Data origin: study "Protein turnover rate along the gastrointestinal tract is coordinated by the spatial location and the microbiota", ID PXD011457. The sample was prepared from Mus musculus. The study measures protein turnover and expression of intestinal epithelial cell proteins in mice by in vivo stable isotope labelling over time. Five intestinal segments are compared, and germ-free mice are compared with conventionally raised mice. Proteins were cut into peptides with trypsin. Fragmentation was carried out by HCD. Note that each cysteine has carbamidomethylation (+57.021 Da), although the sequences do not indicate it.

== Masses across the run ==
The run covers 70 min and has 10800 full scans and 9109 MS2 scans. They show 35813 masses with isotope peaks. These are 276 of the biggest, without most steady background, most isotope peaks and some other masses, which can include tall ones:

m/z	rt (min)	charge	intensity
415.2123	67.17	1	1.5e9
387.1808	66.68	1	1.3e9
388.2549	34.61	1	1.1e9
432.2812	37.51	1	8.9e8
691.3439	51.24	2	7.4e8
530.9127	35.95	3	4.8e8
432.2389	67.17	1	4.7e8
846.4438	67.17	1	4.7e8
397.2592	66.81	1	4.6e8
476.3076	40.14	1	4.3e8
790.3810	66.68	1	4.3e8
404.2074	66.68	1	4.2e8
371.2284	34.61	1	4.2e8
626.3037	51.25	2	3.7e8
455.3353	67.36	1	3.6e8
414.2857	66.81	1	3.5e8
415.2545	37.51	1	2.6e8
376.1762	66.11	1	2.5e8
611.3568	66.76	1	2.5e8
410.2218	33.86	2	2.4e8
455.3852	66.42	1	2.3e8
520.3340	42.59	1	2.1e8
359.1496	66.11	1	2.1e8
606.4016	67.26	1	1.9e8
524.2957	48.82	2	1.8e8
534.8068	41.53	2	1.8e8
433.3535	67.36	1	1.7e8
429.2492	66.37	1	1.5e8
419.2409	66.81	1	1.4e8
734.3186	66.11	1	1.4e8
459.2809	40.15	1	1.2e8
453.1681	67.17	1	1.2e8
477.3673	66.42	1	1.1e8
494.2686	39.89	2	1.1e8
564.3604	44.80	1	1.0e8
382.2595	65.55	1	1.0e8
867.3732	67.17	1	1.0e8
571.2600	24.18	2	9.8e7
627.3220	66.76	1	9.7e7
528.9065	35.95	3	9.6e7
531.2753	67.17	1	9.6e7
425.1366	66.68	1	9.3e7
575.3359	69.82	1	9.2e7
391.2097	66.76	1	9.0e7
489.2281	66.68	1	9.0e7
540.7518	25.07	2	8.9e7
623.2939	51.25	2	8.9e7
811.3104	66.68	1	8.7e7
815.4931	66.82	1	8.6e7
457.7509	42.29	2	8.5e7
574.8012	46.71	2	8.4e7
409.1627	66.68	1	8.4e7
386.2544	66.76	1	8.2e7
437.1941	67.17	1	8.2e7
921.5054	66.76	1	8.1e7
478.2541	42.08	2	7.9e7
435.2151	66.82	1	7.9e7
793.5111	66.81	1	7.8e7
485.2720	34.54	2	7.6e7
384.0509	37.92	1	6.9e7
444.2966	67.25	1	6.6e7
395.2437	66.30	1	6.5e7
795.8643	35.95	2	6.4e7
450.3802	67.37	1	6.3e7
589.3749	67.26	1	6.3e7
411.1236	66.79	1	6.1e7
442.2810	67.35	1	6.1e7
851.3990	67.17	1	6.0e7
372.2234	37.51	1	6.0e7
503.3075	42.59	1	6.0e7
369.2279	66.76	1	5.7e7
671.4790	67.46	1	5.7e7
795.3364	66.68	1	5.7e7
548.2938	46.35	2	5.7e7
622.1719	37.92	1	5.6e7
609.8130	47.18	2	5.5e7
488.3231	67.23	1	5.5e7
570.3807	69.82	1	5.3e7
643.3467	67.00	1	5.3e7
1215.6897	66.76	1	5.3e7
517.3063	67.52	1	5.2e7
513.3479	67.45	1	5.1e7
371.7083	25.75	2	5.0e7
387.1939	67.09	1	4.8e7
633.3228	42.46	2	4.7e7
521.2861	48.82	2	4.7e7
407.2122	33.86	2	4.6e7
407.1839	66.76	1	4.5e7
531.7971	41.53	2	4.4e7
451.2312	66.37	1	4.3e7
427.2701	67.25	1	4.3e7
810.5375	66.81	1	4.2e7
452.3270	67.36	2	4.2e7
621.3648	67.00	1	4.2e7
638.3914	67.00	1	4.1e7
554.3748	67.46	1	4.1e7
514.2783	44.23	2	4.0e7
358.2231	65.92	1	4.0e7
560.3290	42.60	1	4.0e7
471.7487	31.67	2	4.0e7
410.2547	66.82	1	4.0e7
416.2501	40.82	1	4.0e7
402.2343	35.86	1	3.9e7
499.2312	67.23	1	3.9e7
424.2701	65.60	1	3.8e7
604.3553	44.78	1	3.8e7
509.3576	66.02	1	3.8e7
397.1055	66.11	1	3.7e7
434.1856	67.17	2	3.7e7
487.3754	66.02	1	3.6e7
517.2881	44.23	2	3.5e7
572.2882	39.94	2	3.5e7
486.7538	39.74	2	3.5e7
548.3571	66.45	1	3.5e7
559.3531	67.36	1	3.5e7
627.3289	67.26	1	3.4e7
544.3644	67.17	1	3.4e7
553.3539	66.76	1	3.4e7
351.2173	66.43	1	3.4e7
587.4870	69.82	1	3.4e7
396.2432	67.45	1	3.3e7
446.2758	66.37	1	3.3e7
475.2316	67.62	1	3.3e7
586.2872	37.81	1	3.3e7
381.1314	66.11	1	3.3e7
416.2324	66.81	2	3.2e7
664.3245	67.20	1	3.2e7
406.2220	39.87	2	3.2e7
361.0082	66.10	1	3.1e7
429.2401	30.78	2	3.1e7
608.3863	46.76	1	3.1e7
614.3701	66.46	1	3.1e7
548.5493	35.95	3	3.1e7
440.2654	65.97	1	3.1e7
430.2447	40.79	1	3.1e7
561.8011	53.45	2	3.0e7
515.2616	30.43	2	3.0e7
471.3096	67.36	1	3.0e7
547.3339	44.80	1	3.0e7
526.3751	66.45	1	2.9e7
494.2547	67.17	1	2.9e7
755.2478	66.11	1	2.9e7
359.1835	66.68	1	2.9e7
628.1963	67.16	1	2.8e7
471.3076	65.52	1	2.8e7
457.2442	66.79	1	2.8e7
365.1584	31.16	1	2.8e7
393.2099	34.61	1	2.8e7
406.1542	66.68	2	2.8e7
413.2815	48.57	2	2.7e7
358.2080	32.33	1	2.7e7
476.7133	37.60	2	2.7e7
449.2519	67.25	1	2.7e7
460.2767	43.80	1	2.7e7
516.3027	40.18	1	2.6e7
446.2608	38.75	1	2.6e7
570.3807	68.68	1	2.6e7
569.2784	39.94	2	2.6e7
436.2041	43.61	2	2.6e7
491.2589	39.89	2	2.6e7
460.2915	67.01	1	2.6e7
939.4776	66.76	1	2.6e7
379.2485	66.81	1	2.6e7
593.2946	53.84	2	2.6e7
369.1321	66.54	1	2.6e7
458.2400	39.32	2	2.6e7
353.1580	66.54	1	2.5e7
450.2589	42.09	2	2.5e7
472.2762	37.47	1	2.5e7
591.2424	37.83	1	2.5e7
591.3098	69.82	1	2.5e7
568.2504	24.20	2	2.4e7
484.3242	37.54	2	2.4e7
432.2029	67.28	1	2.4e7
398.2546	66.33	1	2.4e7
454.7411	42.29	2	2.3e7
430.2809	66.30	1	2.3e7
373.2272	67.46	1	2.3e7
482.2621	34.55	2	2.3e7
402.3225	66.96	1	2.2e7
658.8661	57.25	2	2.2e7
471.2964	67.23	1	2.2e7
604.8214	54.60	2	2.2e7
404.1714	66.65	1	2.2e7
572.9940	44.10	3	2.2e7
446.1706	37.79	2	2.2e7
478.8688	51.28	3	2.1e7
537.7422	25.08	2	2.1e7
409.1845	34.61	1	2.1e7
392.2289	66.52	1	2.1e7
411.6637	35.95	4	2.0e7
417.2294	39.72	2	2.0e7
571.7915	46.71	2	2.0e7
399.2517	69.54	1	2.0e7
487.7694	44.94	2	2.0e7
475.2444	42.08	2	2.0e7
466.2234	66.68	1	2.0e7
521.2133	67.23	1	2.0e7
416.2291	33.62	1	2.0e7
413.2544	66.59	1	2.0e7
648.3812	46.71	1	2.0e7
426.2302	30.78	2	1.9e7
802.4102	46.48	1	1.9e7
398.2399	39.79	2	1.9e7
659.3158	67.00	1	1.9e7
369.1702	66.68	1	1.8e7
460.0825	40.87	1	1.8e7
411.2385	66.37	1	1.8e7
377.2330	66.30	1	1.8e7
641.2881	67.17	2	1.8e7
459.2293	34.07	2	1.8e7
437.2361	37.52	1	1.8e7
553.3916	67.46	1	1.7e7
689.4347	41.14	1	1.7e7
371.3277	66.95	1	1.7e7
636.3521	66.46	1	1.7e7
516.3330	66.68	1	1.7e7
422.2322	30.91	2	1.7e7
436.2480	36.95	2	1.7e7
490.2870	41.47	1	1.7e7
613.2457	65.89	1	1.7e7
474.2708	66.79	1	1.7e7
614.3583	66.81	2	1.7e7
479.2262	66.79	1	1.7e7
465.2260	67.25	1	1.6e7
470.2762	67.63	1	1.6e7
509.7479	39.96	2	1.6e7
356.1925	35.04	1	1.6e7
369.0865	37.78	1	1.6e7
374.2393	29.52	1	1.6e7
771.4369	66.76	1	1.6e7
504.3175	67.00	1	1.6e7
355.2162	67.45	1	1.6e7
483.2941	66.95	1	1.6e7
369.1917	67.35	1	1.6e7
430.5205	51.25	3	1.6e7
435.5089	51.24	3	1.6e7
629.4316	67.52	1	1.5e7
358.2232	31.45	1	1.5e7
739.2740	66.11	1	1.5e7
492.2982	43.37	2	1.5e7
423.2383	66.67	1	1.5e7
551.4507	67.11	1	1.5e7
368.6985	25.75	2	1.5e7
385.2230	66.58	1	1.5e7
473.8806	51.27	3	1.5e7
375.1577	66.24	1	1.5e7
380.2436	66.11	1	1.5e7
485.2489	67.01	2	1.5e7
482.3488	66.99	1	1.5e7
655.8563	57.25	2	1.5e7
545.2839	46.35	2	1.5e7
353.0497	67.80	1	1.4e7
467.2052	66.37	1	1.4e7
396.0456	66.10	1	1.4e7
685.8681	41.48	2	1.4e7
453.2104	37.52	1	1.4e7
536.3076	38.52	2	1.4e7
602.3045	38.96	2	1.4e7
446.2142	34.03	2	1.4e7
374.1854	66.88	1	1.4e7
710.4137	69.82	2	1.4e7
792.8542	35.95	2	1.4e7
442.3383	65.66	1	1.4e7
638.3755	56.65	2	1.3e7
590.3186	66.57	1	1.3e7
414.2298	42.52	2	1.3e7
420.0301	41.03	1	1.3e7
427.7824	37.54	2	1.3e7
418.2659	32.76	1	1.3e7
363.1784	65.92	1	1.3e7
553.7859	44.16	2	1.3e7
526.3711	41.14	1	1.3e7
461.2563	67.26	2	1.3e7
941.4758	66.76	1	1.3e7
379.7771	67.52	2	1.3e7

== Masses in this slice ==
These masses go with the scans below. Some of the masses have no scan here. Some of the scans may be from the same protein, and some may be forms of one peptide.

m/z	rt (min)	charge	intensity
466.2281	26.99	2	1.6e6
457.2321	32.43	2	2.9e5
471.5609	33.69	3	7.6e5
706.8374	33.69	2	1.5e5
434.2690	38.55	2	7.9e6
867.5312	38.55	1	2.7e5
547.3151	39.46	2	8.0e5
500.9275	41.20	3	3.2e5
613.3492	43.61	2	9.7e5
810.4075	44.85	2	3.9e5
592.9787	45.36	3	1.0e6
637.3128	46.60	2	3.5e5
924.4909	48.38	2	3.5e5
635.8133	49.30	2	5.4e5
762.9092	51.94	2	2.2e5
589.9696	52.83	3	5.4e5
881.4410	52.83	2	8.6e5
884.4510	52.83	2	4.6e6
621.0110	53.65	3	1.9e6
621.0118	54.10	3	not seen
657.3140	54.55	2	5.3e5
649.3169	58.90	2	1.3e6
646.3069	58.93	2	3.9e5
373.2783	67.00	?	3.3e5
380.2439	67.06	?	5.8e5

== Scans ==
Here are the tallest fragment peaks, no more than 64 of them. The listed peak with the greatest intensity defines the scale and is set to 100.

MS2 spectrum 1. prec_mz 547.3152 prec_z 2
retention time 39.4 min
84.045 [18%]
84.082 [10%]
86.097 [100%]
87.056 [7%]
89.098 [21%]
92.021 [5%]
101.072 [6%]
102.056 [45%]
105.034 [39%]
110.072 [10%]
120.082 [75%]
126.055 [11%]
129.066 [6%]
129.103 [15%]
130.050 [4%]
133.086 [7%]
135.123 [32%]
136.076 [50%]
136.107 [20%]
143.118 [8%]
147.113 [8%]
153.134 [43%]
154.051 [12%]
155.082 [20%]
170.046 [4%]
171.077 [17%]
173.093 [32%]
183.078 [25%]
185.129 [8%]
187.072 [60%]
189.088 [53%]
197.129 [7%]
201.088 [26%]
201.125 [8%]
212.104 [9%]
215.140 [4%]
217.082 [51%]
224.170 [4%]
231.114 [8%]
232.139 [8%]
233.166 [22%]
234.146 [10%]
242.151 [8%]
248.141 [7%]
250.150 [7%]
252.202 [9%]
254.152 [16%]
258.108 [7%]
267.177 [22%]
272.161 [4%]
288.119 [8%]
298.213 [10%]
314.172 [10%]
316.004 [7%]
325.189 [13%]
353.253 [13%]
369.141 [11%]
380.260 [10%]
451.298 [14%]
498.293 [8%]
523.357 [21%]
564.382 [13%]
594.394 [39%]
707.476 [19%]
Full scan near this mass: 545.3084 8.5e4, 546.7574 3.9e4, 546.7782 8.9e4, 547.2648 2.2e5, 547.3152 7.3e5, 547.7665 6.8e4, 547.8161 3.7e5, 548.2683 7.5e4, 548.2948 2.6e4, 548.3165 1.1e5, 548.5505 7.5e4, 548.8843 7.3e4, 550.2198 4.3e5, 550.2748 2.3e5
What each peak is: 153.134 y(1), 267.177 y(2), 380.260 y(3), 451.298 y(4), 564.382 y(5), 217.082 b(2), 288.119 b(3), 135.123 y(1)-H2O, 136.107 y(1)-NH3, 250.150 y(2)-NH3, 189.088 a(2), 298.213 int(ILA), 314.172 int(AEI), 84.045 imm(E-H2O), 86.097 imm(L/I), 87.056 imm(N), 102.056 imm(E)
Peptide: SEAEILAINK(+6)
Conf.: secure, 99%
Close rivals: none close
Source protein: Acylcarnitine hydrolase (Ces2c, Q91WG0)

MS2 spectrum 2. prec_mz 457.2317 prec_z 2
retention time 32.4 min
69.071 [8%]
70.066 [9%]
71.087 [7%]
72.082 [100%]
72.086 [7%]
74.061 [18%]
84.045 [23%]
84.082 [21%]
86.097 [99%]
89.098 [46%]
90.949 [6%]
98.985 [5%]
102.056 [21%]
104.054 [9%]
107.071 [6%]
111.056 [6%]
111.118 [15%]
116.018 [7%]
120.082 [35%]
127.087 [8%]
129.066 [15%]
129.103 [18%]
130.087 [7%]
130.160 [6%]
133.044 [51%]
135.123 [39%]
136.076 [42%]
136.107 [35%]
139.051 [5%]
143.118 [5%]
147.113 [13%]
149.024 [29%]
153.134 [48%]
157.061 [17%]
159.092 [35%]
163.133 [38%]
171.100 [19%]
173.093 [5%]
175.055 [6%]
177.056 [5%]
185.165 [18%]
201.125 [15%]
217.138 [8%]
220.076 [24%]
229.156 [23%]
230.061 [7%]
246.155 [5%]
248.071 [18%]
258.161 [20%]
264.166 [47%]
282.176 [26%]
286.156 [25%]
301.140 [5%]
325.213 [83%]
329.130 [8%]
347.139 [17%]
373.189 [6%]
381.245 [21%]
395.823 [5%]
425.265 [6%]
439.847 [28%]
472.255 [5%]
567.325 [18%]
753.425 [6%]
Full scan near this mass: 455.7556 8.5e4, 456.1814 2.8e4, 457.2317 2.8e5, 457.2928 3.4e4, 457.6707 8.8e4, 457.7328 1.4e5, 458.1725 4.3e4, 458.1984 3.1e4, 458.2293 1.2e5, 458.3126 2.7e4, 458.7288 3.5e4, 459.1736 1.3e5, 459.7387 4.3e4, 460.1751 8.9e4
What each peak is: 153.134 y(1), 282.176 y(2), 381.245 y(3), 567.325 y(4), 753.425 y(6), 248.071 b(2), 347.139 b(3), 135.123 y(1)-H2O, 136.107 y(1)-NH3, 264.166 y(2)-H2O, 230.061 b(2)-H2O, 329.130 b(3)-H2O, 133.044 a(1), 220.076 a(2), 373.189 int(SVW), 472.255 int(SVWV), 72.082 imm(V), 84.045 imm(E-H2O), 102.056 imm(E), 159.092 imm(W)
Peptide: CSVWVEK(+6)
Conf.: secure, 99%
Close rivals: none close
Source protein: Receptor-type tyrosine-protein phosphatase H (Ptprh, E9Q0N2)

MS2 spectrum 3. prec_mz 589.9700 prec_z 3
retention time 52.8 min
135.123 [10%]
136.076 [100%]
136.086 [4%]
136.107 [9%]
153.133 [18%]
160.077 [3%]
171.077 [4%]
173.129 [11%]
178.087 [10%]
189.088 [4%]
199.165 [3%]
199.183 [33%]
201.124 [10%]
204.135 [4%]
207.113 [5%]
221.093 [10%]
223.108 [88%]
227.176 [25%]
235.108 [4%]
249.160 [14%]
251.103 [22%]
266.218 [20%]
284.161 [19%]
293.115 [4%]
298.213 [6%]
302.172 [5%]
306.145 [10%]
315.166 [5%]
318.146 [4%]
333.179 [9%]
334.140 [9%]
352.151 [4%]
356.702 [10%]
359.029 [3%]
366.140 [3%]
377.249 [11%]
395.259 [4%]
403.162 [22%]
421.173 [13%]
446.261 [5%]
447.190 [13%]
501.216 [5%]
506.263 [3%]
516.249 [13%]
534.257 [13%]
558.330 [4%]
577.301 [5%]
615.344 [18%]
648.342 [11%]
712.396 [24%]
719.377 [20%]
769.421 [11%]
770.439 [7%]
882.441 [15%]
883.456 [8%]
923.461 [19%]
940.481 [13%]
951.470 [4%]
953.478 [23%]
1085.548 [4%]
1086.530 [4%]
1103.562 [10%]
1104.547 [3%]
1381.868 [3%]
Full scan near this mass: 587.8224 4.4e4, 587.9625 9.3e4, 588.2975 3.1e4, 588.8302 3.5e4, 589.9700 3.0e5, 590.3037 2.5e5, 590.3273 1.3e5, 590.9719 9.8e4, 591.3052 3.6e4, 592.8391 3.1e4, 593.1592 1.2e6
What each peak is: 153.133 y(1), 266.218 y(2), 395.259 y(3), 558.330 y(4), 615.344 y(5), 712.396 y(6), 356.702 y(6)²⁺, 769.421 y(7), 883.456 y(8), 940.481 y(9), 1103.562 y(10), 251.103 b(2), 352.151 b(3), 135.123 y(1)-H2O, 136.107 y(1)-NH3, 377.249 y(3)-H2O, 923.461 y(9)-NH3, 1085.548 y(10)-H2O, 1086.530 y(10)-NH3, 334.140 b(3)-H2O, 421.173 b(4)-H2O, 534.257 b(5)-H2O, 223.108 a(2), 171.077 int(TS-H2O), 173.129 int(SI-CO), 189.088 int(TS), 201.124 int(SI), 221.093 int(YG), 227.176 int(IL), 284.161 int(TSI-H2O), 293.115 int(YE), 302.172 int(TSI), 318.146 int(PGY), 447.190 int(PGYE), 136.076 imm(Y)
Peptide: SYTSILYGNGPGYELK(+6)
Conf.: secure, 99%
Close rivals: none close
Source protein: Alkaline phosphatase (Alpi, F8VPQ6)

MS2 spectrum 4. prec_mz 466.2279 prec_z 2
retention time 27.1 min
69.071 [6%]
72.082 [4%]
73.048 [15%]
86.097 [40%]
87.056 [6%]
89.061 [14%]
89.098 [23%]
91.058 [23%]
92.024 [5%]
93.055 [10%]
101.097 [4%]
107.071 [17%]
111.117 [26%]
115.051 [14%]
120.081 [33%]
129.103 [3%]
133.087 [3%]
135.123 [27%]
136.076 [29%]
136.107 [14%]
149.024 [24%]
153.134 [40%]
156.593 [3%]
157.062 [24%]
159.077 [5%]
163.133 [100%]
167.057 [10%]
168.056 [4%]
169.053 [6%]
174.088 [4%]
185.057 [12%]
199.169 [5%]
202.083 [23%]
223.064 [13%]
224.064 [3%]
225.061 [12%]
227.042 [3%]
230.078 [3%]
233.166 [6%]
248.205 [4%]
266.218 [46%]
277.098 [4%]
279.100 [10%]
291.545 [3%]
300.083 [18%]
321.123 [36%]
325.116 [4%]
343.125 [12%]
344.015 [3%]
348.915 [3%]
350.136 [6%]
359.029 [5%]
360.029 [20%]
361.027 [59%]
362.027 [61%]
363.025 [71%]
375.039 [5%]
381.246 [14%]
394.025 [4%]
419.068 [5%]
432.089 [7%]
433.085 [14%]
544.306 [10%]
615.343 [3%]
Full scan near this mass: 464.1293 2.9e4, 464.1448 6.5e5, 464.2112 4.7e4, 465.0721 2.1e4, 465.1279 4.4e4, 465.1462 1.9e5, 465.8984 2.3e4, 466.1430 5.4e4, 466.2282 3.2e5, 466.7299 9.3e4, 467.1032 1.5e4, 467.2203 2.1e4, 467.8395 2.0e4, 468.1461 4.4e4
What each peak is: 153.134 y(1), 266.218 y(2), 381.246 y(3), 544.306 y(4), 615.343 y(5), 202.083 b(2), 135.123 y(1)-H2O, 136.107 y(1)-NH3, 248.205 y(2)-H2O, 185.057 b(2)-NH3, 300.083 b(3)-NH3, 174.088 a(2), 350.136 int(DAY), 86.097 imm(L/I), 87.056 imm(N), 136.076 imm(Y)
Peptide: SNDAYDLK(+6)
Conf.: secure, 99%
Close rivals: none close
Source protein: Squamous cell carcinoma antigen 2 (Scca2, Q9Z2G2)

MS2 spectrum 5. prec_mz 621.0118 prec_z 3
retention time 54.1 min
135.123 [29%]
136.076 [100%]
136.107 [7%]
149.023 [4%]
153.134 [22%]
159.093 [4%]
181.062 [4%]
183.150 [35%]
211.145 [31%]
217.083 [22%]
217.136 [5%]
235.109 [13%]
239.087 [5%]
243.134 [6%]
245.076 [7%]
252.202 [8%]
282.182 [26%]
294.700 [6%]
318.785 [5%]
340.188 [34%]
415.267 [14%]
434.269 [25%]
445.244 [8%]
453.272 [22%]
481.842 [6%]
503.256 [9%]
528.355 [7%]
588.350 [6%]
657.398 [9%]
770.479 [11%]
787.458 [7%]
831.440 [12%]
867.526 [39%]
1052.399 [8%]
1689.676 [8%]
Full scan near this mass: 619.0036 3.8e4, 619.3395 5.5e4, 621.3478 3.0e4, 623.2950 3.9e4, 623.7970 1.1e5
What each peak is: 153.134 y(1), 252.202 y(2), 415.267 y(3), 528.355 y(4), 657.398 y(5), 770.479 y(6), 867.526 y(7), 434.269 y(7)²⁺, 245.076 b(2), 831.440 b(8), 135.123 y(1)-H2O, 136.107 y(1)-NH3, 217.083 a(2), 183.150 int(PL-CO), 211.145 int(PL), 235.109 int(AY), 243.134 int(LE), 282.182 int(PLA), 340.188 int(PLE), 445.244 int(PLAY), 453.272 int(PLEI), 503.256 int(YPLE), 136.076 imm(Y)
Peptide: DENGK(+6)PLAYPLEIYVK(+6)
Conf.: secure, 99%
Close rivals: none close
Source protein: Cadherin-17 (Cdh17, Q9R100)

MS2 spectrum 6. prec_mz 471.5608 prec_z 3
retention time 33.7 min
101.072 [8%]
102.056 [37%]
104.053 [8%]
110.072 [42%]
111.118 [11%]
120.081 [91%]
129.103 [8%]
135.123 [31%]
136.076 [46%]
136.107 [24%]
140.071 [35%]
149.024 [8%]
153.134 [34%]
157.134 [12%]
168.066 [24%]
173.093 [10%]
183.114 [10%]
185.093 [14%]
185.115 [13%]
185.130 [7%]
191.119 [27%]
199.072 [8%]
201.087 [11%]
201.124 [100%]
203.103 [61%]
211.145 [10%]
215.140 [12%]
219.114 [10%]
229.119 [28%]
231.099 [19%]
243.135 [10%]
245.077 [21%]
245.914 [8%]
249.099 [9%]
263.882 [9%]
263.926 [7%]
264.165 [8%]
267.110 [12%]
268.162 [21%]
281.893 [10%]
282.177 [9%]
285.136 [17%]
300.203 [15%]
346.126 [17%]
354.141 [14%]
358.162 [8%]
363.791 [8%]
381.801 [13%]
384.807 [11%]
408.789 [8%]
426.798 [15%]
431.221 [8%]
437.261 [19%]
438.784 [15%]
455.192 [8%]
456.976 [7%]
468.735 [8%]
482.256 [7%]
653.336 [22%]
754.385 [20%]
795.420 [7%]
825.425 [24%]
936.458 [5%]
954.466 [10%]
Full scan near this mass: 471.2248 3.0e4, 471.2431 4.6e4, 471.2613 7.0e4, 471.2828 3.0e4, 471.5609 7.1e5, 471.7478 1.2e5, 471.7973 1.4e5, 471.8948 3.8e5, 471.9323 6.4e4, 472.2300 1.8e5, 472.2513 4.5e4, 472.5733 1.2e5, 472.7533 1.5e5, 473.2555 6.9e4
What each peak is: 153.134 y(1), 300.203 y(2), 437.261 y(3), 653.336 y(5), 754.385 y(6), 825.425 y(7), 954.466 y(8), 231.099 b(2), 346.126 b(3), 135.123 y(1)-H2O, 136.107 y(1)-NH3, 936.458 y(8)-H2O, 468.735 y(8)-H2O²⁺, 203.103 a(2), 354.141 int(SEH), 358.162 int(EDL), 455.192 int(TSEH), 102.056 imm(E), 110.072 imm(H), 120.081 imm(F)
Peptide: TEDLEATSEHFK(+6)
Conf.: secure, 99%
Close rivals: none close
Source protein: Vesicle-associated membrane protein 8 (Vamp8, O70404)

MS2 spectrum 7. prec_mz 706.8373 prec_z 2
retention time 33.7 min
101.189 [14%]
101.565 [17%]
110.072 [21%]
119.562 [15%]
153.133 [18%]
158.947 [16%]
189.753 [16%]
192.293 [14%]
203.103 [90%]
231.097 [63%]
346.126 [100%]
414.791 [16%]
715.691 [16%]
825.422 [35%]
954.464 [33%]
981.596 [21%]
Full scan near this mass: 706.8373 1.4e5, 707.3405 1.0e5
Same neutral mass as scan 6, at another charge and at about the same time. The peaks in common include scan 6's b(2), b(3), y(1), y(7) and y(8).
What each peak is: 153.133 y(1), 825.422 y(7), 954.464 y(8), 231.097 b(2), 346.126 b(3), 203.103 a(2), 110.072 imm(H)
Peptide: TEDLEATSEHFK(+6)
Conf.: probable, 90%
Close rivals: none close
Source protein: Vesicle-associated membrane protein 8 (Vamp8, O70404)

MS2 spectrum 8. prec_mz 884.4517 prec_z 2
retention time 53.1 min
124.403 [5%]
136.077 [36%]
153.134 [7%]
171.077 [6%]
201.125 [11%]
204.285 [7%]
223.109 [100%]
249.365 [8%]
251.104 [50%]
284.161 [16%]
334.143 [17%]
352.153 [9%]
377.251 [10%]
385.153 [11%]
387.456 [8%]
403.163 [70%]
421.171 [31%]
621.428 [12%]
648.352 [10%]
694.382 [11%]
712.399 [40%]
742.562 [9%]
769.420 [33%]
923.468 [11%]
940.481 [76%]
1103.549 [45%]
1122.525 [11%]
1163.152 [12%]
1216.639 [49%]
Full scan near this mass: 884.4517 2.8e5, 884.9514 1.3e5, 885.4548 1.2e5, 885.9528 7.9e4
The same neutral mass as scan 3, at another charge and at about the same time. Shared peaks include scan 3's b(2), b(3), y(1), y(6), y(7), y(9) and y(10).
What each peak is: 153.134 y(1), 712.399 y(6), 769.420 y(7), 940.481 y(9), 1103.549 y(10), 1216.639 y(11), 251.104 b(2), 352.153 b(3), 377.251 y(3)-H2O, 694.382 y(6)-H2O, 923.468 y(9)-NH3, 334.143 b(3)-H2O, 421.171 b(4)-H2O, 223.109 a(2), 201.125 int(SI), 136.077 imm(Y)
Peptide: SYTSILYGNGPGYELK(+6)
Conf.: secure, 99%
Close rivals: none close
Source protein: Alkaline phosphatase (Alpi, F8VPQ6)

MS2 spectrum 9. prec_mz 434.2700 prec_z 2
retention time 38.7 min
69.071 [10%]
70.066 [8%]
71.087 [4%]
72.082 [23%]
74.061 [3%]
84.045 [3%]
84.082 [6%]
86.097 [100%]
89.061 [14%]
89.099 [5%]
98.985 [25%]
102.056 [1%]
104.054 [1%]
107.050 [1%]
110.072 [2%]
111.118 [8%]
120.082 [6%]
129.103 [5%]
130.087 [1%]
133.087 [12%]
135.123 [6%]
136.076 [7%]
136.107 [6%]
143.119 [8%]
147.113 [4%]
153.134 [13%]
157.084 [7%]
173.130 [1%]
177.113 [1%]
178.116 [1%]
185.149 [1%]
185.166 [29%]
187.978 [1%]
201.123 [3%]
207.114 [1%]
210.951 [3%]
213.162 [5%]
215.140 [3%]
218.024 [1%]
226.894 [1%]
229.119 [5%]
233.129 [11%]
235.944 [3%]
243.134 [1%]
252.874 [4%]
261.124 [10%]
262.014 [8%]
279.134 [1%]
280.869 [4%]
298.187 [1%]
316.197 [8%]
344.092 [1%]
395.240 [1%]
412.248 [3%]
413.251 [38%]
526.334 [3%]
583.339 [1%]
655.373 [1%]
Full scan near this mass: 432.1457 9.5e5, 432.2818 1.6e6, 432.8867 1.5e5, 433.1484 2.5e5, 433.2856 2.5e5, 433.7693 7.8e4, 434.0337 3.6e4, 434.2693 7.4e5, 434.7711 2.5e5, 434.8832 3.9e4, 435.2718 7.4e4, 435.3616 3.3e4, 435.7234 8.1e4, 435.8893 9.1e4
What each peak is: 153.134 y(1), 316.197 y(2), 413.251 y(3), 526.334 y(4), 655.373 y(5), 213.162 b(2), 135.123 y(1)-H2O, 136.107 y(1)-NH3, 298.187 y(2)-H2O, 395.240 y(3)-H2O, 185.166 a(2), 201.123 int(VE-CO), 215.140 int(EI-CO), 229.119 int(VE), 233.129 int(PY-CO), 243.134 int(EI), 261.124 int(PY), 70.066 imm(P), 72.082 imm(V), 84.045 imm(E-H2O), 86.097 imm(L/I), 102.056 imm(E), 136.076 imm(Y)
Peptide: IVEIPYK(+6)
Conf.: secure, 99%
Close rivals: none close
Source protein: Squamous cell carcinoma antigen 2 (Scca2, Q9Z2G2)

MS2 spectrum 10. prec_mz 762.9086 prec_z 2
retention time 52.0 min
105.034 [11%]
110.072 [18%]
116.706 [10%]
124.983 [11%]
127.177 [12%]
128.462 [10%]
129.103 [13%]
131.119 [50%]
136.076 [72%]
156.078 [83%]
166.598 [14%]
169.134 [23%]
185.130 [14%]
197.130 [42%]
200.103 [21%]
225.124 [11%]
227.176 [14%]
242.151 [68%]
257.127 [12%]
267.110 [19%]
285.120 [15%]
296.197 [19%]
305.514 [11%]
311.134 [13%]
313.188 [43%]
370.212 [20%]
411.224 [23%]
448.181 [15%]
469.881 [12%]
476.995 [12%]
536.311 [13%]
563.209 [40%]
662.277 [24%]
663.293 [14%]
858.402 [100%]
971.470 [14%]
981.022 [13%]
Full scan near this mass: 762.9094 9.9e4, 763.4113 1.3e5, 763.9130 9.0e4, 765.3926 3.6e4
What each peak is: 156.078 y(1), 285.120 y(2), 448.181 y(3), 563.209 y(4), 662.277 y(5), 858.402 y(7), 971.470 y(8), 242.151 b(2), 370.212 b(3), 267.110 y(2)-H2O, 225.124 b(2)-NH3, 536.311 b(5)-H2O, 169.134 int(PV-CO), 185.130 int(AL), 197.130 int(PV), 200.103 int(QA), 227.176 int(LL), 257.127 int(QQ), 296.197 int(PVV), 313.188 int(QAL), 411.224 int(PVVD), 110.072 imm(H), 136.076 imm(Y)
Peptide: LQQALLPVVDYEH
Conf.: secure, 99%
Close rivals: none close
Source protein: Chymotrypsin-like elastase family member 3B (Cela3b, Q9CQ52)

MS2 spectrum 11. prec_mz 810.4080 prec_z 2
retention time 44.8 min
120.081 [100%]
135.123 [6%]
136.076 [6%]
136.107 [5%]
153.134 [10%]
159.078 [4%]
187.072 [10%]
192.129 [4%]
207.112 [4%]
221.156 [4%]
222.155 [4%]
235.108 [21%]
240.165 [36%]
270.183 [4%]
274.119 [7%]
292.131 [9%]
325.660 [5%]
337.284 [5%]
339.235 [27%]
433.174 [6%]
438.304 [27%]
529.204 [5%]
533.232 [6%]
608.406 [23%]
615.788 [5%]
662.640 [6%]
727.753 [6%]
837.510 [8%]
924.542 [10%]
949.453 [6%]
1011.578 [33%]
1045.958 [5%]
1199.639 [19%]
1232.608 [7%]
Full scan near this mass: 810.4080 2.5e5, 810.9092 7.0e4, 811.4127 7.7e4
What each peak is: 153.134 y(1), 240.165 y(2), 339.235 y(3), 438.304 y(4), 608.406 y(6), 837.510 y(8), 924.542 y(9), 1011.578 y(10), 1199.639 y(12), 187.072 b(2), 135.123 y(1)-H2O, 136.107 y(1)-NH3, 222.155 y(2)-H2O, 159.078 a(2), 207.112 int(FS-CO), 235.108 int(FS), 270.183 int(GLV), 274.119 int(FSG-H2O), 292.131 int(FSG), 120.081 imm(F)
Peptide: ADFSGMSSTQGLVVSK(+6)
Conf.: secure, 99%
Close rivals: none close
Source protein: Squamous cell carcinoma antigen 2 (Scca2, Q9Z2G2)

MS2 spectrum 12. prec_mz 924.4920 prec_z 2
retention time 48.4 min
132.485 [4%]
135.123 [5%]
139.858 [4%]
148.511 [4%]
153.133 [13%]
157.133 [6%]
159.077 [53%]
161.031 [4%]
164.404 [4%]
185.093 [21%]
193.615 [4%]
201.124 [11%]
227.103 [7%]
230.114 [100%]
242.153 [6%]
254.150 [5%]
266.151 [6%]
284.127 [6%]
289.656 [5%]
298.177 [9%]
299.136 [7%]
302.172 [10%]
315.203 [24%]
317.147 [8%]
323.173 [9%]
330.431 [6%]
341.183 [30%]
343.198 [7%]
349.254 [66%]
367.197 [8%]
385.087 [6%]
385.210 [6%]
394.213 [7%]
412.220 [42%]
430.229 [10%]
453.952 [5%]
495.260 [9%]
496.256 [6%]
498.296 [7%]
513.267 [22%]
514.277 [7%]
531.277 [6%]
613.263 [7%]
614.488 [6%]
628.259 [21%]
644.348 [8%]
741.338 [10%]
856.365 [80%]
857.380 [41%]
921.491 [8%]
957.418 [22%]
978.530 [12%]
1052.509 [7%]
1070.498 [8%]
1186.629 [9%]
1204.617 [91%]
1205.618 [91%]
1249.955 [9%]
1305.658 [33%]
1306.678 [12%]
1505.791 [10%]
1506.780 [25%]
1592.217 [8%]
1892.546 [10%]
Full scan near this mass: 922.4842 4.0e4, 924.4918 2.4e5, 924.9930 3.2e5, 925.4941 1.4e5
What each peak is: 153.133 y(1), 349.254 y(3), 921.491 y(8), 978.530 y(9), 1204.617 y(11), 1305.658 y(12), 1505.791 y(14), 159.077 b(2), 230.114 b(3), 343.198 b(4), 430.229 b(5), 135.123 y(1)-H2O, 412.220 b(5)-H2O, 315.203 a(4), 201.124 int(IS), 227.103 int(PE), 242.153 int(GAI), 284.127 int(PEG), 302.172 int(SLT), 628.259 int(PEGSQE), 1205.618 y(11)+i
Peptide: TGAISLTPEGSQELDPVK(+6)
Conf.: secure, 99%
Close rivals: none close
Source protein: Cadherin-17 (Cdh17, Q9R100)

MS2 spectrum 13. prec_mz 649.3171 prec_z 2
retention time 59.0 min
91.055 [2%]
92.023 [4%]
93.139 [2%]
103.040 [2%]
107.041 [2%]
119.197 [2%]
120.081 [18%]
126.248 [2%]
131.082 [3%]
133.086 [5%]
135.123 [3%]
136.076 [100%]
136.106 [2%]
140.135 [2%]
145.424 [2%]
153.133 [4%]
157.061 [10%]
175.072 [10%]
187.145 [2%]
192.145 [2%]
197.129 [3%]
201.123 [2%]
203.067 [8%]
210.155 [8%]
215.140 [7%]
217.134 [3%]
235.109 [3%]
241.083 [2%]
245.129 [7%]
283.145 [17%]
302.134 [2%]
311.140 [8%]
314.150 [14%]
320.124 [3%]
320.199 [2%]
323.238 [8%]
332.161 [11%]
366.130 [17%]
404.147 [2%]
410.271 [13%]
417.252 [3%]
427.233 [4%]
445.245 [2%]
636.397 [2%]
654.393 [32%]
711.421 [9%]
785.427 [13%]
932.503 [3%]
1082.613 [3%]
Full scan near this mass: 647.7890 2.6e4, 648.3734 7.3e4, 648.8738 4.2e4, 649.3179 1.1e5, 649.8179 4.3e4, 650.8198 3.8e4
What each peak is: 153.133 y(1), 210.155 y(2), 323.238 y(3), 410.271 y(4), 654.393 y(6), 785.427 y(7), 932.503 y(8), 203.067 b(2), 366.130 b(3), 135.123 y(1)-H2O, 136.106 y(1)-NH3, 192.145 y(2)-H2O, 175.072 a(2), 201.123 int(SI), 217.134 int(PF-CO), 235.109 int(FS), 245.129 int(PF), 283.145 int(YF-CO), 311.140 int(YF), 314.150 int(PFS-H2O), 332.161 int(PFS), 445.245 int(PFSI), 120.081 imm(F), 136.076 imm(Y)
Peptide: SDYFMPFSIGK(+6)
Conf.: secure, 99%
Close rivals: none close
Source protein: Cytochrome P450 2C55 (Cyp2c55, Q9D816)

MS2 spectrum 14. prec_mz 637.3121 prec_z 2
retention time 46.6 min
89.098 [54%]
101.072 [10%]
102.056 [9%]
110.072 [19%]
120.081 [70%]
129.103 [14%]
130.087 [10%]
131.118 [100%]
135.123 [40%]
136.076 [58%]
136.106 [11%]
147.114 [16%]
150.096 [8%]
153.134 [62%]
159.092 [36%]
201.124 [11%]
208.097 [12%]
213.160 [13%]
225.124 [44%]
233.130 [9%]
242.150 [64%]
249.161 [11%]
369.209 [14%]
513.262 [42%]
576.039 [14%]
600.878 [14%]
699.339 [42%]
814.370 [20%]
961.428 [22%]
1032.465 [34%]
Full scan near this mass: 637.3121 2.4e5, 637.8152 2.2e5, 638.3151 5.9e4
What each peak is: 153.134 y(1), 369.209 y(3), 513.262 y(5), 699.339 y(6), 814.370 y(7), 961.428 y(8), 1032.465 y(9), 242.150 b(2), 135.123 y(1)-H2O, 136.106 y(1)-NH3, 225.124 b(2)-NH3, 101.072 imm(Q), 102.056 imm(E), 120.081 imm(F), 159.092 imm(W)
Peptide: LQAFDWGSSEK(+6)
Conf.: secure, 99%
Close rivals: none close
Source protein: Lysosomal acid lipase/cholesteryl ester hydrolase (Lipa, Q9Z0M5)

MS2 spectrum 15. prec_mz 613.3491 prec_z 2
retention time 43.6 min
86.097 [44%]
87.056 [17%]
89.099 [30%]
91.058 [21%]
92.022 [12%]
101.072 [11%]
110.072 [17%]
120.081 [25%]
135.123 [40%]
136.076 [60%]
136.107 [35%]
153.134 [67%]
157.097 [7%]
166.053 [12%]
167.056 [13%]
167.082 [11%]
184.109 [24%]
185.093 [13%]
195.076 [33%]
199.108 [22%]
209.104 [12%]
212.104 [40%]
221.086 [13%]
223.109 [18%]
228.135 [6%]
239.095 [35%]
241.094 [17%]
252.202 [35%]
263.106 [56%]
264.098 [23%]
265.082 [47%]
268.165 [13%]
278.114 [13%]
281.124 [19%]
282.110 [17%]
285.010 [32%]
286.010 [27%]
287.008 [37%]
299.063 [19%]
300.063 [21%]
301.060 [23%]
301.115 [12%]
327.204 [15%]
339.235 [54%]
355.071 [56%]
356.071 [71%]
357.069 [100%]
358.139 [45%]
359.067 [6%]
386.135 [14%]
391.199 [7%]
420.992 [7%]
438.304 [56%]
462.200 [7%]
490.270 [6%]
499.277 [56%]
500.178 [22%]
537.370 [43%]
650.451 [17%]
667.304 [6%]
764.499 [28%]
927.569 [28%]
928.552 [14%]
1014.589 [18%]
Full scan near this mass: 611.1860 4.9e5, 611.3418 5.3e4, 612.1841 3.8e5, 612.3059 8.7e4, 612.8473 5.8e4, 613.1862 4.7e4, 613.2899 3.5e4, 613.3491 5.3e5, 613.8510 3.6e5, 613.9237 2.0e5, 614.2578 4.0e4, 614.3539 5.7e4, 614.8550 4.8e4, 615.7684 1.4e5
What each peak is: 153.134 y(1), 252.202 y(2), 339.235 y(3), 438.304 y(4), 537.370 y(5), 650.451 y(6), 764.499 y(7), 927.569 y(8), 1014.589 y(9), 212.104 b(2), 462.200 b(4), 135.123 y(1)-H2O, 136.107 y(1)-NH3, 195.076 b(2)-NH3, 281.124 b(3)-H2O, 282.110 b(3)-NH3, 87.056 a(1), 184.109 a(2), 157.097 int(PS-CO), 167.082 int(PS-H2O), 185.093 int(PS), 228.135 int(NL), 278.114 int(YN), 327.204 int(NLV), 391.199 int(YNL), 490.270 int(YNLV), 86.097 imm(L/I), 136.076 imm(Y)
Peptide: NPSYNLVVSVK(+6)
Conf.: secure, 99%
Close rivals: none close
Source protein: Cadherin-17 (Cdh17, Q9R100)

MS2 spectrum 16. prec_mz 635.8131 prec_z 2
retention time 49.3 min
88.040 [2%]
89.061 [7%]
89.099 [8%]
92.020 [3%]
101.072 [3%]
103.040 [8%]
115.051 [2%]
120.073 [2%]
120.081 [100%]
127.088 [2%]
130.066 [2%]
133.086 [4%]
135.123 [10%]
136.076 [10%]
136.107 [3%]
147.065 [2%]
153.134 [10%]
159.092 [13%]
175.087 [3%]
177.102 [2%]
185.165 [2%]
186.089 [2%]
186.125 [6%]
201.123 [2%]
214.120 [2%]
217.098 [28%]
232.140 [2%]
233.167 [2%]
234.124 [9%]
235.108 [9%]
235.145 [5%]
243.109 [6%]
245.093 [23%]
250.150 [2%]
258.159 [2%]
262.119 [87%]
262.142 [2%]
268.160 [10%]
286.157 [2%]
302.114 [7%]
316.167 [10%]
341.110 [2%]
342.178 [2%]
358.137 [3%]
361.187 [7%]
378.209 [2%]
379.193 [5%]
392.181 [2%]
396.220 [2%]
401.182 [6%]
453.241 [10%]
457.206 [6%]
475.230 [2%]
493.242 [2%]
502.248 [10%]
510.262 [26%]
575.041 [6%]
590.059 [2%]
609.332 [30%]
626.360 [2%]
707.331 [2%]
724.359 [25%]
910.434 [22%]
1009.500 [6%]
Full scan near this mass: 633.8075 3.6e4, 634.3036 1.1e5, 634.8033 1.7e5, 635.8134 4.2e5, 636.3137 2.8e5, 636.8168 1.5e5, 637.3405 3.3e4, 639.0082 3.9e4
What each peak is: 153.134 y(1), 268.160 y(2), 396.220 y(3), 453.241 y(4), 510.262 y(5), 609.332 y(6), 724.359 y(7), 910.434 y(8), 1009.500 y(9), 262.119 b(2), 361.187 b(3), 135.123 y(1)-H2O, 136.107 y(1)-NH3, 250.150 y(2)-H2O, 378.209 y(3)-H2O, 379.193 y(3)-NH3, 707.331 y(7)-NH3, 245.093 b(2)-NH3, 234.124 a(2), 115.051 int(GG), 186.089 int(GQ), 186.125 int(NV-CO), 214.120 int(NV), 243.109 int(GGQ), 258.159 int(VW-CO), 286.157 int(VW), 302.114 int(WD), 342.178 int(VGGQ), 358.137 int(GGQD), 401.182 int(VWD), 88.040 imm(D), 101.072 imm(Q), 120.081 imm(F), 159.092 imm(W)
Peptide: FNVWDVGGQDK(+6)
Conf.: secure, 99%
Close rivals: none close
Source protein: ADP-ribosylation factor 6 (Arf6, P62331)

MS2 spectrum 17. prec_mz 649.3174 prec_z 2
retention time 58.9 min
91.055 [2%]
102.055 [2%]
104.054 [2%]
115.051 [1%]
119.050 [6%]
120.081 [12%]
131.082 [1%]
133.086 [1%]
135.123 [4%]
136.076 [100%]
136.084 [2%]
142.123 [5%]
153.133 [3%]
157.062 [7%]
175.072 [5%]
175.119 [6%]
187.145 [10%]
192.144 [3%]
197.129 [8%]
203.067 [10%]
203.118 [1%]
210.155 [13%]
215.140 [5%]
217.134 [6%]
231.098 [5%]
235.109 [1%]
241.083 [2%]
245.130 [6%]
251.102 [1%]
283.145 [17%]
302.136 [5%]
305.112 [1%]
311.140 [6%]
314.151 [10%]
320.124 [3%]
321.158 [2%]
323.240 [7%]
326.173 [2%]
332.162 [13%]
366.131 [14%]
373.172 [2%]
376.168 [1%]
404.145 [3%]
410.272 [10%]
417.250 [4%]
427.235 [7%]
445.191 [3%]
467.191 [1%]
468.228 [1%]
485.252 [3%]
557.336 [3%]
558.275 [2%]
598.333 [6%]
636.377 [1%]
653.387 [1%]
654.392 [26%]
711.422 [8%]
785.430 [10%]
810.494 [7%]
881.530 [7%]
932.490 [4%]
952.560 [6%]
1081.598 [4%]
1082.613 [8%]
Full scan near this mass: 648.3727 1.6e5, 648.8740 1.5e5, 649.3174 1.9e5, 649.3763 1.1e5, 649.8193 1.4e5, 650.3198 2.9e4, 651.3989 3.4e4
Same precursor as scan 13 and at about the same time. Recurring here: scan 13's b(2), b(3), y(1), y(2), y(3), y(4), y(6) and y(7).
What each peak is: 153.133 y(1), 210.155 y(2), 323.240 y(3), 410.272 y(4), 557.336 y(5), 654.392 y(6), 785.430 y(7), 203.067 b(2), 366.131 b(3), 135.123 y(1)-H2O, 192.144 y(2)-H2O, 636.377 y(6)-H2O, 175.072 a(2), 217.134 int(PF-CO), 235.109 int(FS), 245.130 int(PF), 283.145 int(YF-CO), 311.140 int(YF), 314.151 int(PFS-H2O), 332.162 int(PFS), 376.168 int(FMP), 104.054 imm(M), 120.081 imm(F), 136.076 imm(Y)
Peptide: SDYFMPFSIGK(+6)
Conf.: secure, 99%
Close rivals: none close
Source protein: Cytochrome P450 2C55 (Cyp2c55, Q9D816)

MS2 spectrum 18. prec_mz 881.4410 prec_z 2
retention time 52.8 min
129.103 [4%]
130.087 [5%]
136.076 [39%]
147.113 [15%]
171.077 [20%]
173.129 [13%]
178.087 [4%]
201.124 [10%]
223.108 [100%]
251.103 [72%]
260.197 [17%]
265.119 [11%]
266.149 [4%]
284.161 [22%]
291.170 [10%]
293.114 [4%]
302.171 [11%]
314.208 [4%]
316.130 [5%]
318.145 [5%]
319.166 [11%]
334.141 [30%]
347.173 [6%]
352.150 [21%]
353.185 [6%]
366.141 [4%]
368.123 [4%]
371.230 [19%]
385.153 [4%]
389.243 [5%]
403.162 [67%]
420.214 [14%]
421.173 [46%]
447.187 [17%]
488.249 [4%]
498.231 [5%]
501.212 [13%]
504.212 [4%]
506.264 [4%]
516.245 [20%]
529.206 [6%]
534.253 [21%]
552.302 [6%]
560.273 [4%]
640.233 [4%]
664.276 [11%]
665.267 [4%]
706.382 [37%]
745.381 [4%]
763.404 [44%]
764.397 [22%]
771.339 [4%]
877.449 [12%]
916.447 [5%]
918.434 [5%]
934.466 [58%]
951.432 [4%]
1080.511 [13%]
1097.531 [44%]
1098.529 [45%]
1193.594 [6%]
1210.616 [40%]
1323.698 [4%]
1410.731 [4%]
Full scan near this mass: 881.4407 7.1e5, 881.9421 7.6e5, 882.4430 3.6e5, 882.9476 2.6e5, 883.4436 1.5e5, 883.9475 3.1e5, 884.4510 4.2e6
Compared with scan 3, the neutral mass is about 6.02 Da lighter. Recurring here: that scan's b(2) and b(3). Moved by the same mass: that scan's y(1) to 147.113, y(2) to 260.197, y(3) to 389.243, y(4) to 552.302, y(6) to 706.382.
What each peak is: 147.113 y(1), 260.197 y(2), 389.243 y(3), 552.302 y(4), 706.382 y(6), 763.404 y(7), 877.449 y(8), 934.466 y(9), 1097.531 y(10), 1210.616 y(11), 1323.698 y(12), 1410.731 y(13), 251.103 b(2), 352.150 b(3), 129.103 y(1)-H2O, 130.087 y(1)-NH3, 371.230 y(3)-H2O, 745.381 y(7)-H2O, 916.447 y(9)-H2O, 1080.511 y(10)-NH3, 1193.594 y(11)-NH3, 334.141 b(3)-H2O, 421.173 b(4)-H2O, 534.253 b(5)-H2O, 223.108 a(2), 173.129 int(SI-CO), 201.124 int(SI), 265.119 int(YT), 284.161 int(TSI-H2O), 293.114 int(YE), 302.171 int(TSI), 314.208 int(SIL), 318.145 int(PGY), 447.187 int(PGYE), 560.273 int(PGYEL), 136.076 imm(Y), 1098.529 y(10)+i
Peptide: SYTSILYGNGPGYELK
Conf.: secure, 99%
Close rivals: none close
Source protein: Alkaline phosphatase (Alpi, F8VPQ6)

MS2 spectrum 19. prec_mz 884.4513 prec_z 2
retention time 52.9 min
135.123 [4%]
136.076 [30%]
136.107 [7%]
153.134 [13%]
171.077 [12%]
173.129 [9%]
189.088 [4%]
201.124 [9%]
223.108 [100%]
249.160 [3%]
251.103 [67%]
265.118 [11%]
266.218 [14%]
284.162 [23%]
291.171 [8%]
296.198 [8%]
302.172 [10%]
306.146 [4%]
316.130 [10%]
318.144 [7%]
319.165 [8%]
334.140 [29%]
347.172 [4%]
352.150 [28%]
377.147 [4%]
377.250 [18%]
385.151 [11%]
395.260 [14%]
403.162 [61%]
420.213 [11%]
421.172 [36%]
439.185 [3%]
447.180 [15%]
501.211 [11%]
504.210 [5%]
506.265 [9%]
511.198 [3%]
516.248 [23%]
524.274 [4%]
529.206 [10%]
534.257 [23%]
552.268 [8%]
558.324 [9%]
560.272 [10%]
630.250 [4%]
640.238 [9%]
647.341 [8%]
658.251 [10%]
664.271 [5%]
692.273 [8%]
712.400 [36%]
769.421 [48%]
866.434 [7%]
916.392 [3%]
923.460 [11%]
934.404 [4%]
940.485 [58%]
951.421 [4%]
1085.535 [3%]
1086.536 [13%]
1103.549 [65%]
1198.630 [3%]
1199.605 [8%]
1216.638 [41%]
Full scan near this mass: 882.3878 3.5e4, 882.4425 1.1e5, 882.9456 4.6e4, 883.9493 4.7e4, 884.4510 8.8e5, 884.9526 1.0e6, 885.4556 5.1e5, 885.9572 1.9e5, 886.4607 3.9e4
Same neutral mass as scan 3, in a different charge state and at about the same time. Recurring here: that scan's y(1), y(2), y(3), y(4), y(6), y(7), y(9) and y(10).
What each peak is: 153.134 y(1), 266.218 y(2), 395.260 y(3), 558.324 y(4), 712.400 y(6), 769.421 y(7), 940.485 y(9), 1103.549 y(10), 1216.638 y(11), 251.103 b(2), 352.150 b(3), 439.185 b(4), 552.268 b(5), 135.123 y(1)-H2O, 136.107 y(1)-NH3, 377.250 y(3)-H2O, 866.434 y(8)-NH3, 923.460 y(9)-NH3, 1085.535 y(10)-H2O, 1198.630 y(11)-H2O, 1199.605 y(11)-NH3, 334.140 b(3)-H2O, 421.172 b(4)-H2O, 534.257 b(5)-H2O, 647.341 b(6)-H2O, 223.108 a(2), 524.274 a(5), 171.077 int(TS-H2O), 173.129 int(SI-CO), 189.088 int(TS), 201.124 int(SI), 265.118 int(YT), 284.162 int(TSI-H2O), 302.172 int(TSI), 318.144 int(PGY), 560.272 int(PGYEL), 136.076 imm(Y)
Peptide: SYTSILYGNGPGYELK(+6)
Conf.: secure, 99%
Close rivals: none close
Source protein: Alkaline phosphatase (Alpi, F8VPQ6)

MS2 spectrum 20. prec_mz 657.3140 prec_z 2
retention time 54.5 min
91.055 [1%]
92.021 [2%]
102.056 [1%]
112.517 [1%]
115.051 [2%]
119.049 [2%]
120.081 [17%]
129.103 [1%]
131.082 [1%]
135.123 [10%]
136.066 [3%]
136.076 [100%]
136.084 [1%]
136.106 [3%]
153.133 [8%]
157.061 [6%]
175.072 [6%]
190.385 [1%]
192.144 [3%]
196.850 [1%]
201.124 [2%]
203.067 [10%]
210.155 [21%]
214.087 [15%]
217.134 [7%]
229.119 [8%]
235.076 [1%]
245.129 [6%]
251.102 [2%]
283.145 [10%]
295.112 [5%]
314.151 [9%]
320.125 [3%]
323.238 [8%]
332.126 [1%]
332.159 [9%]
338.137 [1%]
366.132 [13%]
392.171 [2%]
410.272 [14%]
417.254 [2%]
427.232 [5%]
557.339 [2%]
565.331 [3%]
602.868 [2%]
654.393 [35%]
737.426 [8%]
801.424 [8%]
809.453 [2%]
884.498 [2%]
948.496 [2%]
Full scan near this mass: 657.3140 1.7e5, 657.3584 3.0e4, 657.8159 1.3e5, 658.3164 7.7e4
Against scan 17, this peptide measures about 15.99 Da heavier. Shared peaks include that scan's b(2), b(3), y(1), y(2), y(3), y(4), y(5) and y(6). Shifted by that mass: that scan's y(7) to 801.424.
What each peak is: 153.133 y(1), 210.155 y(2), 323.238 y(3), 410.272 y(4), 557.339 y(5), 654.393 y(6), 801.424 y(7), 948.496 y(8), 203.067 b(2), 366.132 b(3), 135.123 y(1)-H2O, 136.106 y(1)-NH3, 192.144 y(2)-H2O, 737.426 y(7)-CH4SO, 884.498 y(8)-CH4SO, 175.072 a(2), 338.137 a(3), 201.124 int(SI), 217.134 int(PF-CO), 245.129 int(PF), 295.112 int(FM(ox)), 314.151 int(PFS-H2O), 332.159 int(PFS), 120.081 imm(F), 136.076 imm(Y)
Peptide: SDYFM(ox)PFSIGK(+6)
Conf.: secure, 99%
Close rivals: none close
Source protein: Cytochrome P450 2C55 (Cyp2c55, Q9D816)

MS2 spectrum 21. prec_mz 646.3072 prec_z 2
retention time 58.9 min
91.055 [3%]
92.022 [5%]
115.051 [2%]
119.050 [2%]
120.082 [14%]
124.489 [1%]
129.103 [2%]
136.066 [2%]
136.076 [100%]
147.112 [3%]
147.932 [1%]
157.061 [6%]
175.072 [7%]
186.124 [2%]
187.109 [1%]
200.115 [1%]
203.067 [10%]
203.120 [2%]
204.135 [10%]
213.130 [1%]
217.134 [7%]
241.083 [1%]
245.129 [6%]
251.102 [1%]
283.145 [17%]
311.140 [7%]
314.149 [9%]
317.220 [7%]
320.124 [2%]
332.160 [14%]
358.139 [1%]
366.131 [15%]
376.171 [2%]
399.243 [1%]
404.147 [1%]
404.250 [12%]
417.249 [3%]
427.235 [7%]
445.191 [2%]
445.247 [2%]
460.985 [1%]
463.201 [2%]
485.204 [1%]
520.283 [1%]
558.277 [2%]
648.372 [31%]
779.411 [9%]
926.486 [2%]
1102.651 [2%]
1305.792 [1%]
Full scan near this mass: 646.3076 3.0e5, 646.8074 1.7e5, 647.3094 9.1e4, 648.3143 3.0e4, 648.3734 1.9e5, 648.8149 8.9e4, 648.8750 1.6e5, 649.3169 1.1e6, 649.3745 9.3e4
Relative to scan 13, this peptide measures about 6.02 Da lighter. The peaks in common include scan 13's b(2) and b(3). Moved by the same mass: that scan's y(1) to 147.112, y(2) to 204.135, y(3) to 317.220, y(4) to 404.250, y(6) to 648.372.
What each peak is: 147.112 y(1), 204.135 y(2), 317.220 y(3), 404.250 y(4), 648.372 y(6), 779.411 y(7), 926.486 y(8), 203.067 b(2), 366.131 b(3), 129.103 y(1)-H2O, 186.124 y(2)-H2O, 187.109 y(2)-NH3, 175.072 a(2), 217.134 int(PF-CO), 245.129 int(PF), 283.145 int(YF-CO), 311.140 int(YF), 314.149 int(PFS-H2O), 332.160 int(PFS), 376.171 int(FMP), 445.247 int(PFSI), 463.201 int(MPFS), 120.082 imm(F), 136.076 imm(Y)
Peptide: SDYFMPFSIGK
Conf.: secure, 99%
Close rivals: none close
Source protein: Cytochrome P450 2C55 (Cyp2c55, Q9D816)

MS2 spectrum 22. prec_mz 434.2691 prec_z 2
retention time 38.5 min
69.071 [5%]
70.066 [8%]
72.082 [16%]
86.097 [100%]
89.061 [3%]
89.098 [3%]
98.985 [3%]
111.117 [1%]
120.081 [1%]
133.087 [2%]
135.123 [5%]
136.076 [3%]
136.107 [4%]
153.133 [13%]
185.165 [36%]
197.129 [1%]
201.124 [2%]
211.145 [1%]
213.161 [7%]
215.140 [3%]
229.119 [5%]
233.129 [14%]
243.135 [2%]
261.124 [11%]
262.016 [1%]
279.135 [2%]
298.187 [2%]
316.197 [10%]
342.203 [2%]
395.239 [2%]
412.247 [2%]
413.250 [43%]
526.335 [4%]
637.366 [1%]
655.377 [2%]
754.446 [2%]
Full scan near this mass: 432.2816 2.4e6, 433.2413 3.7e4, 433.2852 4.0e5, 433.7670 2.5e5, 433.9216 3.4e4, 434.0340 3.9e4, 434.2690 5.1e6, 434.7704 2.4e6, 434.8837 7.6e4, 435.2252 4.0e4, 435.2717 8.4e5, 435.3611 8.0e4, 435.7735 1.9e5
Same precursor as scan 9 and at about the same time. Shared peaks include that scan's b(2), y(1), y(2), y(3), y(4) and y(5).
What each peak is: 153.133 y(1), 316.197 y(2), 413.250 y(3), 526.335 y(4), 655.377 y(5), 754.446 y(6), 213.161 b(2), 342.203 b(3), 135.123 y(1)-H2O, 136.107 y(1)-NH3, 298.187 y(2)-H2O, 395.239 y(3)-H2O, 637.366 y(5)-H2O, 185.165 a(2), 201.124 int(VE-CO), 211.145 int(IP), 215.140 int(EI-CO), 229.119 int(VE), 233.129 int(PY-CO), 243.135 int(EI), 261.124 int(PY), 70.066 imm(P), 72.082 imm(V), 86.097 imm(L/I), 136.076 imm(Y)
Peptide: IVEIPYK(+6)
Conf.: secure, 99%
Close rivals: none close
Source protein: Squamous cell carcinoma antigen 2 (Scca2, Q9Z2G2)

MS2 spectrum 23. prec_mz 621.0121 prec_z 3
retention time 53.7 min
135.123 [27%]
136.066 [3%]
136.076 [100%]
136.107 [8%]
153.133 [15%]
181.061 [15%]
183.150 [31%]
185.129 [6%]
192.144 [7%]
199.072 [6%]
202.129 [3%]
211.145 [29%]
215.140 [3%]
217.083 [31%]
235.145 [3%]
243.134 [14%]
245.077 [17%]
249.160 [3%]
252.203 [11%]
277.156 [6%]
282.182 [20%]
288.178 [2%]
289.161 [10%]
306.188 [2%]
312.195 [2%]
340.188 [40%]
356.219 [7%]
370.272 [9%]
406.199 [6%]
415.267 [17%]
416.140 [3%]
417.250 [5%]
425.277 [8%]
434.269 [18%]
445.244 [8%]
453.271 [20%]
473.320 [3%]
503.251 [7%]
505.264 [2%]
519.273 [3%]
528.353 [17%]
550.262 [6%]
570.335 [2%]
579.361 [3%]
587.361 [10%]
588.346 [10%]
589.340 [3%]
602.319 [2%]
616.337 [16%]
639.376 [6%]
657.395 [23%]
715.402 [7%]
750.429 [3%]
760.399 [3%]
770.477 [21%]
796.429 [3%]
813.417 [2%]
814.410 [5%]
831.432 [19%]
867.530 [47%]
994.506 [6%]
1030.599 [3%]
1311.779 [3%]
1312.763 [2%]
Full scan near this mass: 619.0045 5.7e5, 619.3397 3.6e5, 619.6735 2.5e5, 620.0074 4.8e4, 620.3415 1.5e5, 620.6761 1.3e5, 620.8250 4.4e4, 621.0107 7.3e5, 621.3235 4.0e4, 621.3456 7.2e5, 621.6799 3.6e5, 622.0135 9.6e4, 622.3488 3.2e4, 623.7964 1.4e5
Same precursor as scan 5 and at about the same time. Recurring here: scan 5's y(1), y(2), y(3), y(4), y(5), y(6), y(7) and y(7)²⁺.
What each peak is: 153.133 y(1), 252.203 y(2), 415.267 y(3), 528.353 y(4), 657.395 y(5), 770.477 y(6), 867.530 y(7), 434.269 y(7)²⁺, 1030.599 y(8), 1311.779 y(11), 245.077 b(2), 416.140 b(4), 550.262 b(5), 760.399 b(7), 831.432 b(8), 994.506 b(9), 135.123 y(1)-H2O, 136.107 y(1)-NH3, 639.376 y(5)-H2O, 813.417 b(8)-H2O, 814.410 b(8)-NH3, 217.083 a(2), 183.150 int(PL-CO), 185.129 int(LA), 192.144 int(GK(+6)), 211.145 int(PL), 215.140 int(LE-CO), 243.134 int(LE), 249.160 int(IY-CO), 277.156 int(IY), 282.182 int(PLA), 306.188 int(NGK(+6)), 340.188 int(PLE), 356.219 int(LEI), 406.199 int(EIY), 445.244 int(PLAY), 453.271 int(PLEI), 503.251 int(YPLE), 616.337 int(PLEIY), 715.402 int(PLEIYV), 136.076 imm(Y)
Peptide: DENGK(+6)PLAYPLEIYVK(+6)
Conf.: secure, 99%
Close rivals: none close
Source protein: Cadherin-17 (Cdh17, Q9R100)

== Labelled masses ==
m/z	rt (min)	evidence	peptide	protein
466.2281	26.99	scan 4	SNDAYDLK(+6)	Scca2
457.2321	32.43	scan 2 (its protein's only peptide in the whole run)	CSVWVEK(+6)	Ptprh (rests on one peptide)
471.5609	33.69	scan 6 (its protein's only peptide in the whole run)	TEDLEATSEHFK(+6)	Vamp8 (rests on one peptide)
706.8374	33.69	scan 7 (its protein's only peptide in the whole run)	TEDLEATSEHFK(+6)	Vamp8 (rests on one peptide)
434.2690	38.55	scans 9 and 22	IVEIPYK(+6)	Scca2
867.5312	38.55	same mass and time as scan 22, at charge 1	IVEIPYK(+6)	Scca2
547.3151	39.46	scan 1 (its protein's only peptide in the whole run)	SEAEILAINK(+6)	Ces2c (rests on one peptide)
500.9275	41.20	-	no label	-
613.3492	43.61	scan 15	NPSYNLVVSVK(+6)	Cdh17
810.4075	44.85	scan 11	ADFSGMSSTQGLVVSK(+6)	Scca2
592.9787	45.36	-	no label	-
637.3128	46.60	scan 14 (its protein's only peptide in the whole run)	LQAFDWGSSEK(+6)	Lipa (rests on one peptide)
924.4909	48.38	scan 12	TGAISLTPEGSQELDPVK(+6)	Cdh17
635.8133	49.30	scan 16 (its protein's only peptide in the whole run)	FNVWDVGGQDK(+6)	Arf6 (rests on one peptide)
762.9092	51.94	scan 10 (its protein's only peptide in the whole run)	LQQALLPVVDYEH	Cela3b (rests on one peptide)
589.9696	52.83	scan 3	SYTSILYGNGPGYELK(+6)	Alpi
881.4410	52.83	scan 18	SYTSILYGNGPGYELK	Alpi
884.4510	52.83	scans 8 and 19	SYTSILYGNGPGYELK(+6)	Alpi
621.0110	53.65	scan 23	DENGK(+6)PLAYPLEIYVK(+6)	Cdh17
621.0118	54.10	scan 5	DENGK(+6)PLAYPLEIYVK(+6)	Cdh17
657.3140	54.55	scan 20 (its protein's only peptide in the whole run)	SDYFM(ox)PFSIGK(+6)	Cyp2c55 (rests on one peptide)
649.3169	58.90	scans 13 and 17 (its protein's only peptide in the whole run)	SDYFMPFSIGK(+6)	Cyp2c55 (rests on one peptide)
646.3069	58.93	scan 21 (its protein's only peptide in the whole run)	SDYFMPFSIGK	Cyp2c55 (rests on one peptide)
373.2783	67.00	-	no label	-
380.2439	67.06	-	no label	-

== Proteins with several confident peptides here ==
- Scans 4, 9, 11 and 22: 3 peptides of Squamous cell carcinoma antigen 2 (Scca2, Q9Z2G2). These scans cover residues 93-100, 229-235 and 311-326 of its 388 residues.
- Scans 5, 12, 15 and 23: 3 peptides of Cadherin-17 (Cdh17, Q9R100). These scans cover residues 185-213 and 313-328 of its 827 residues.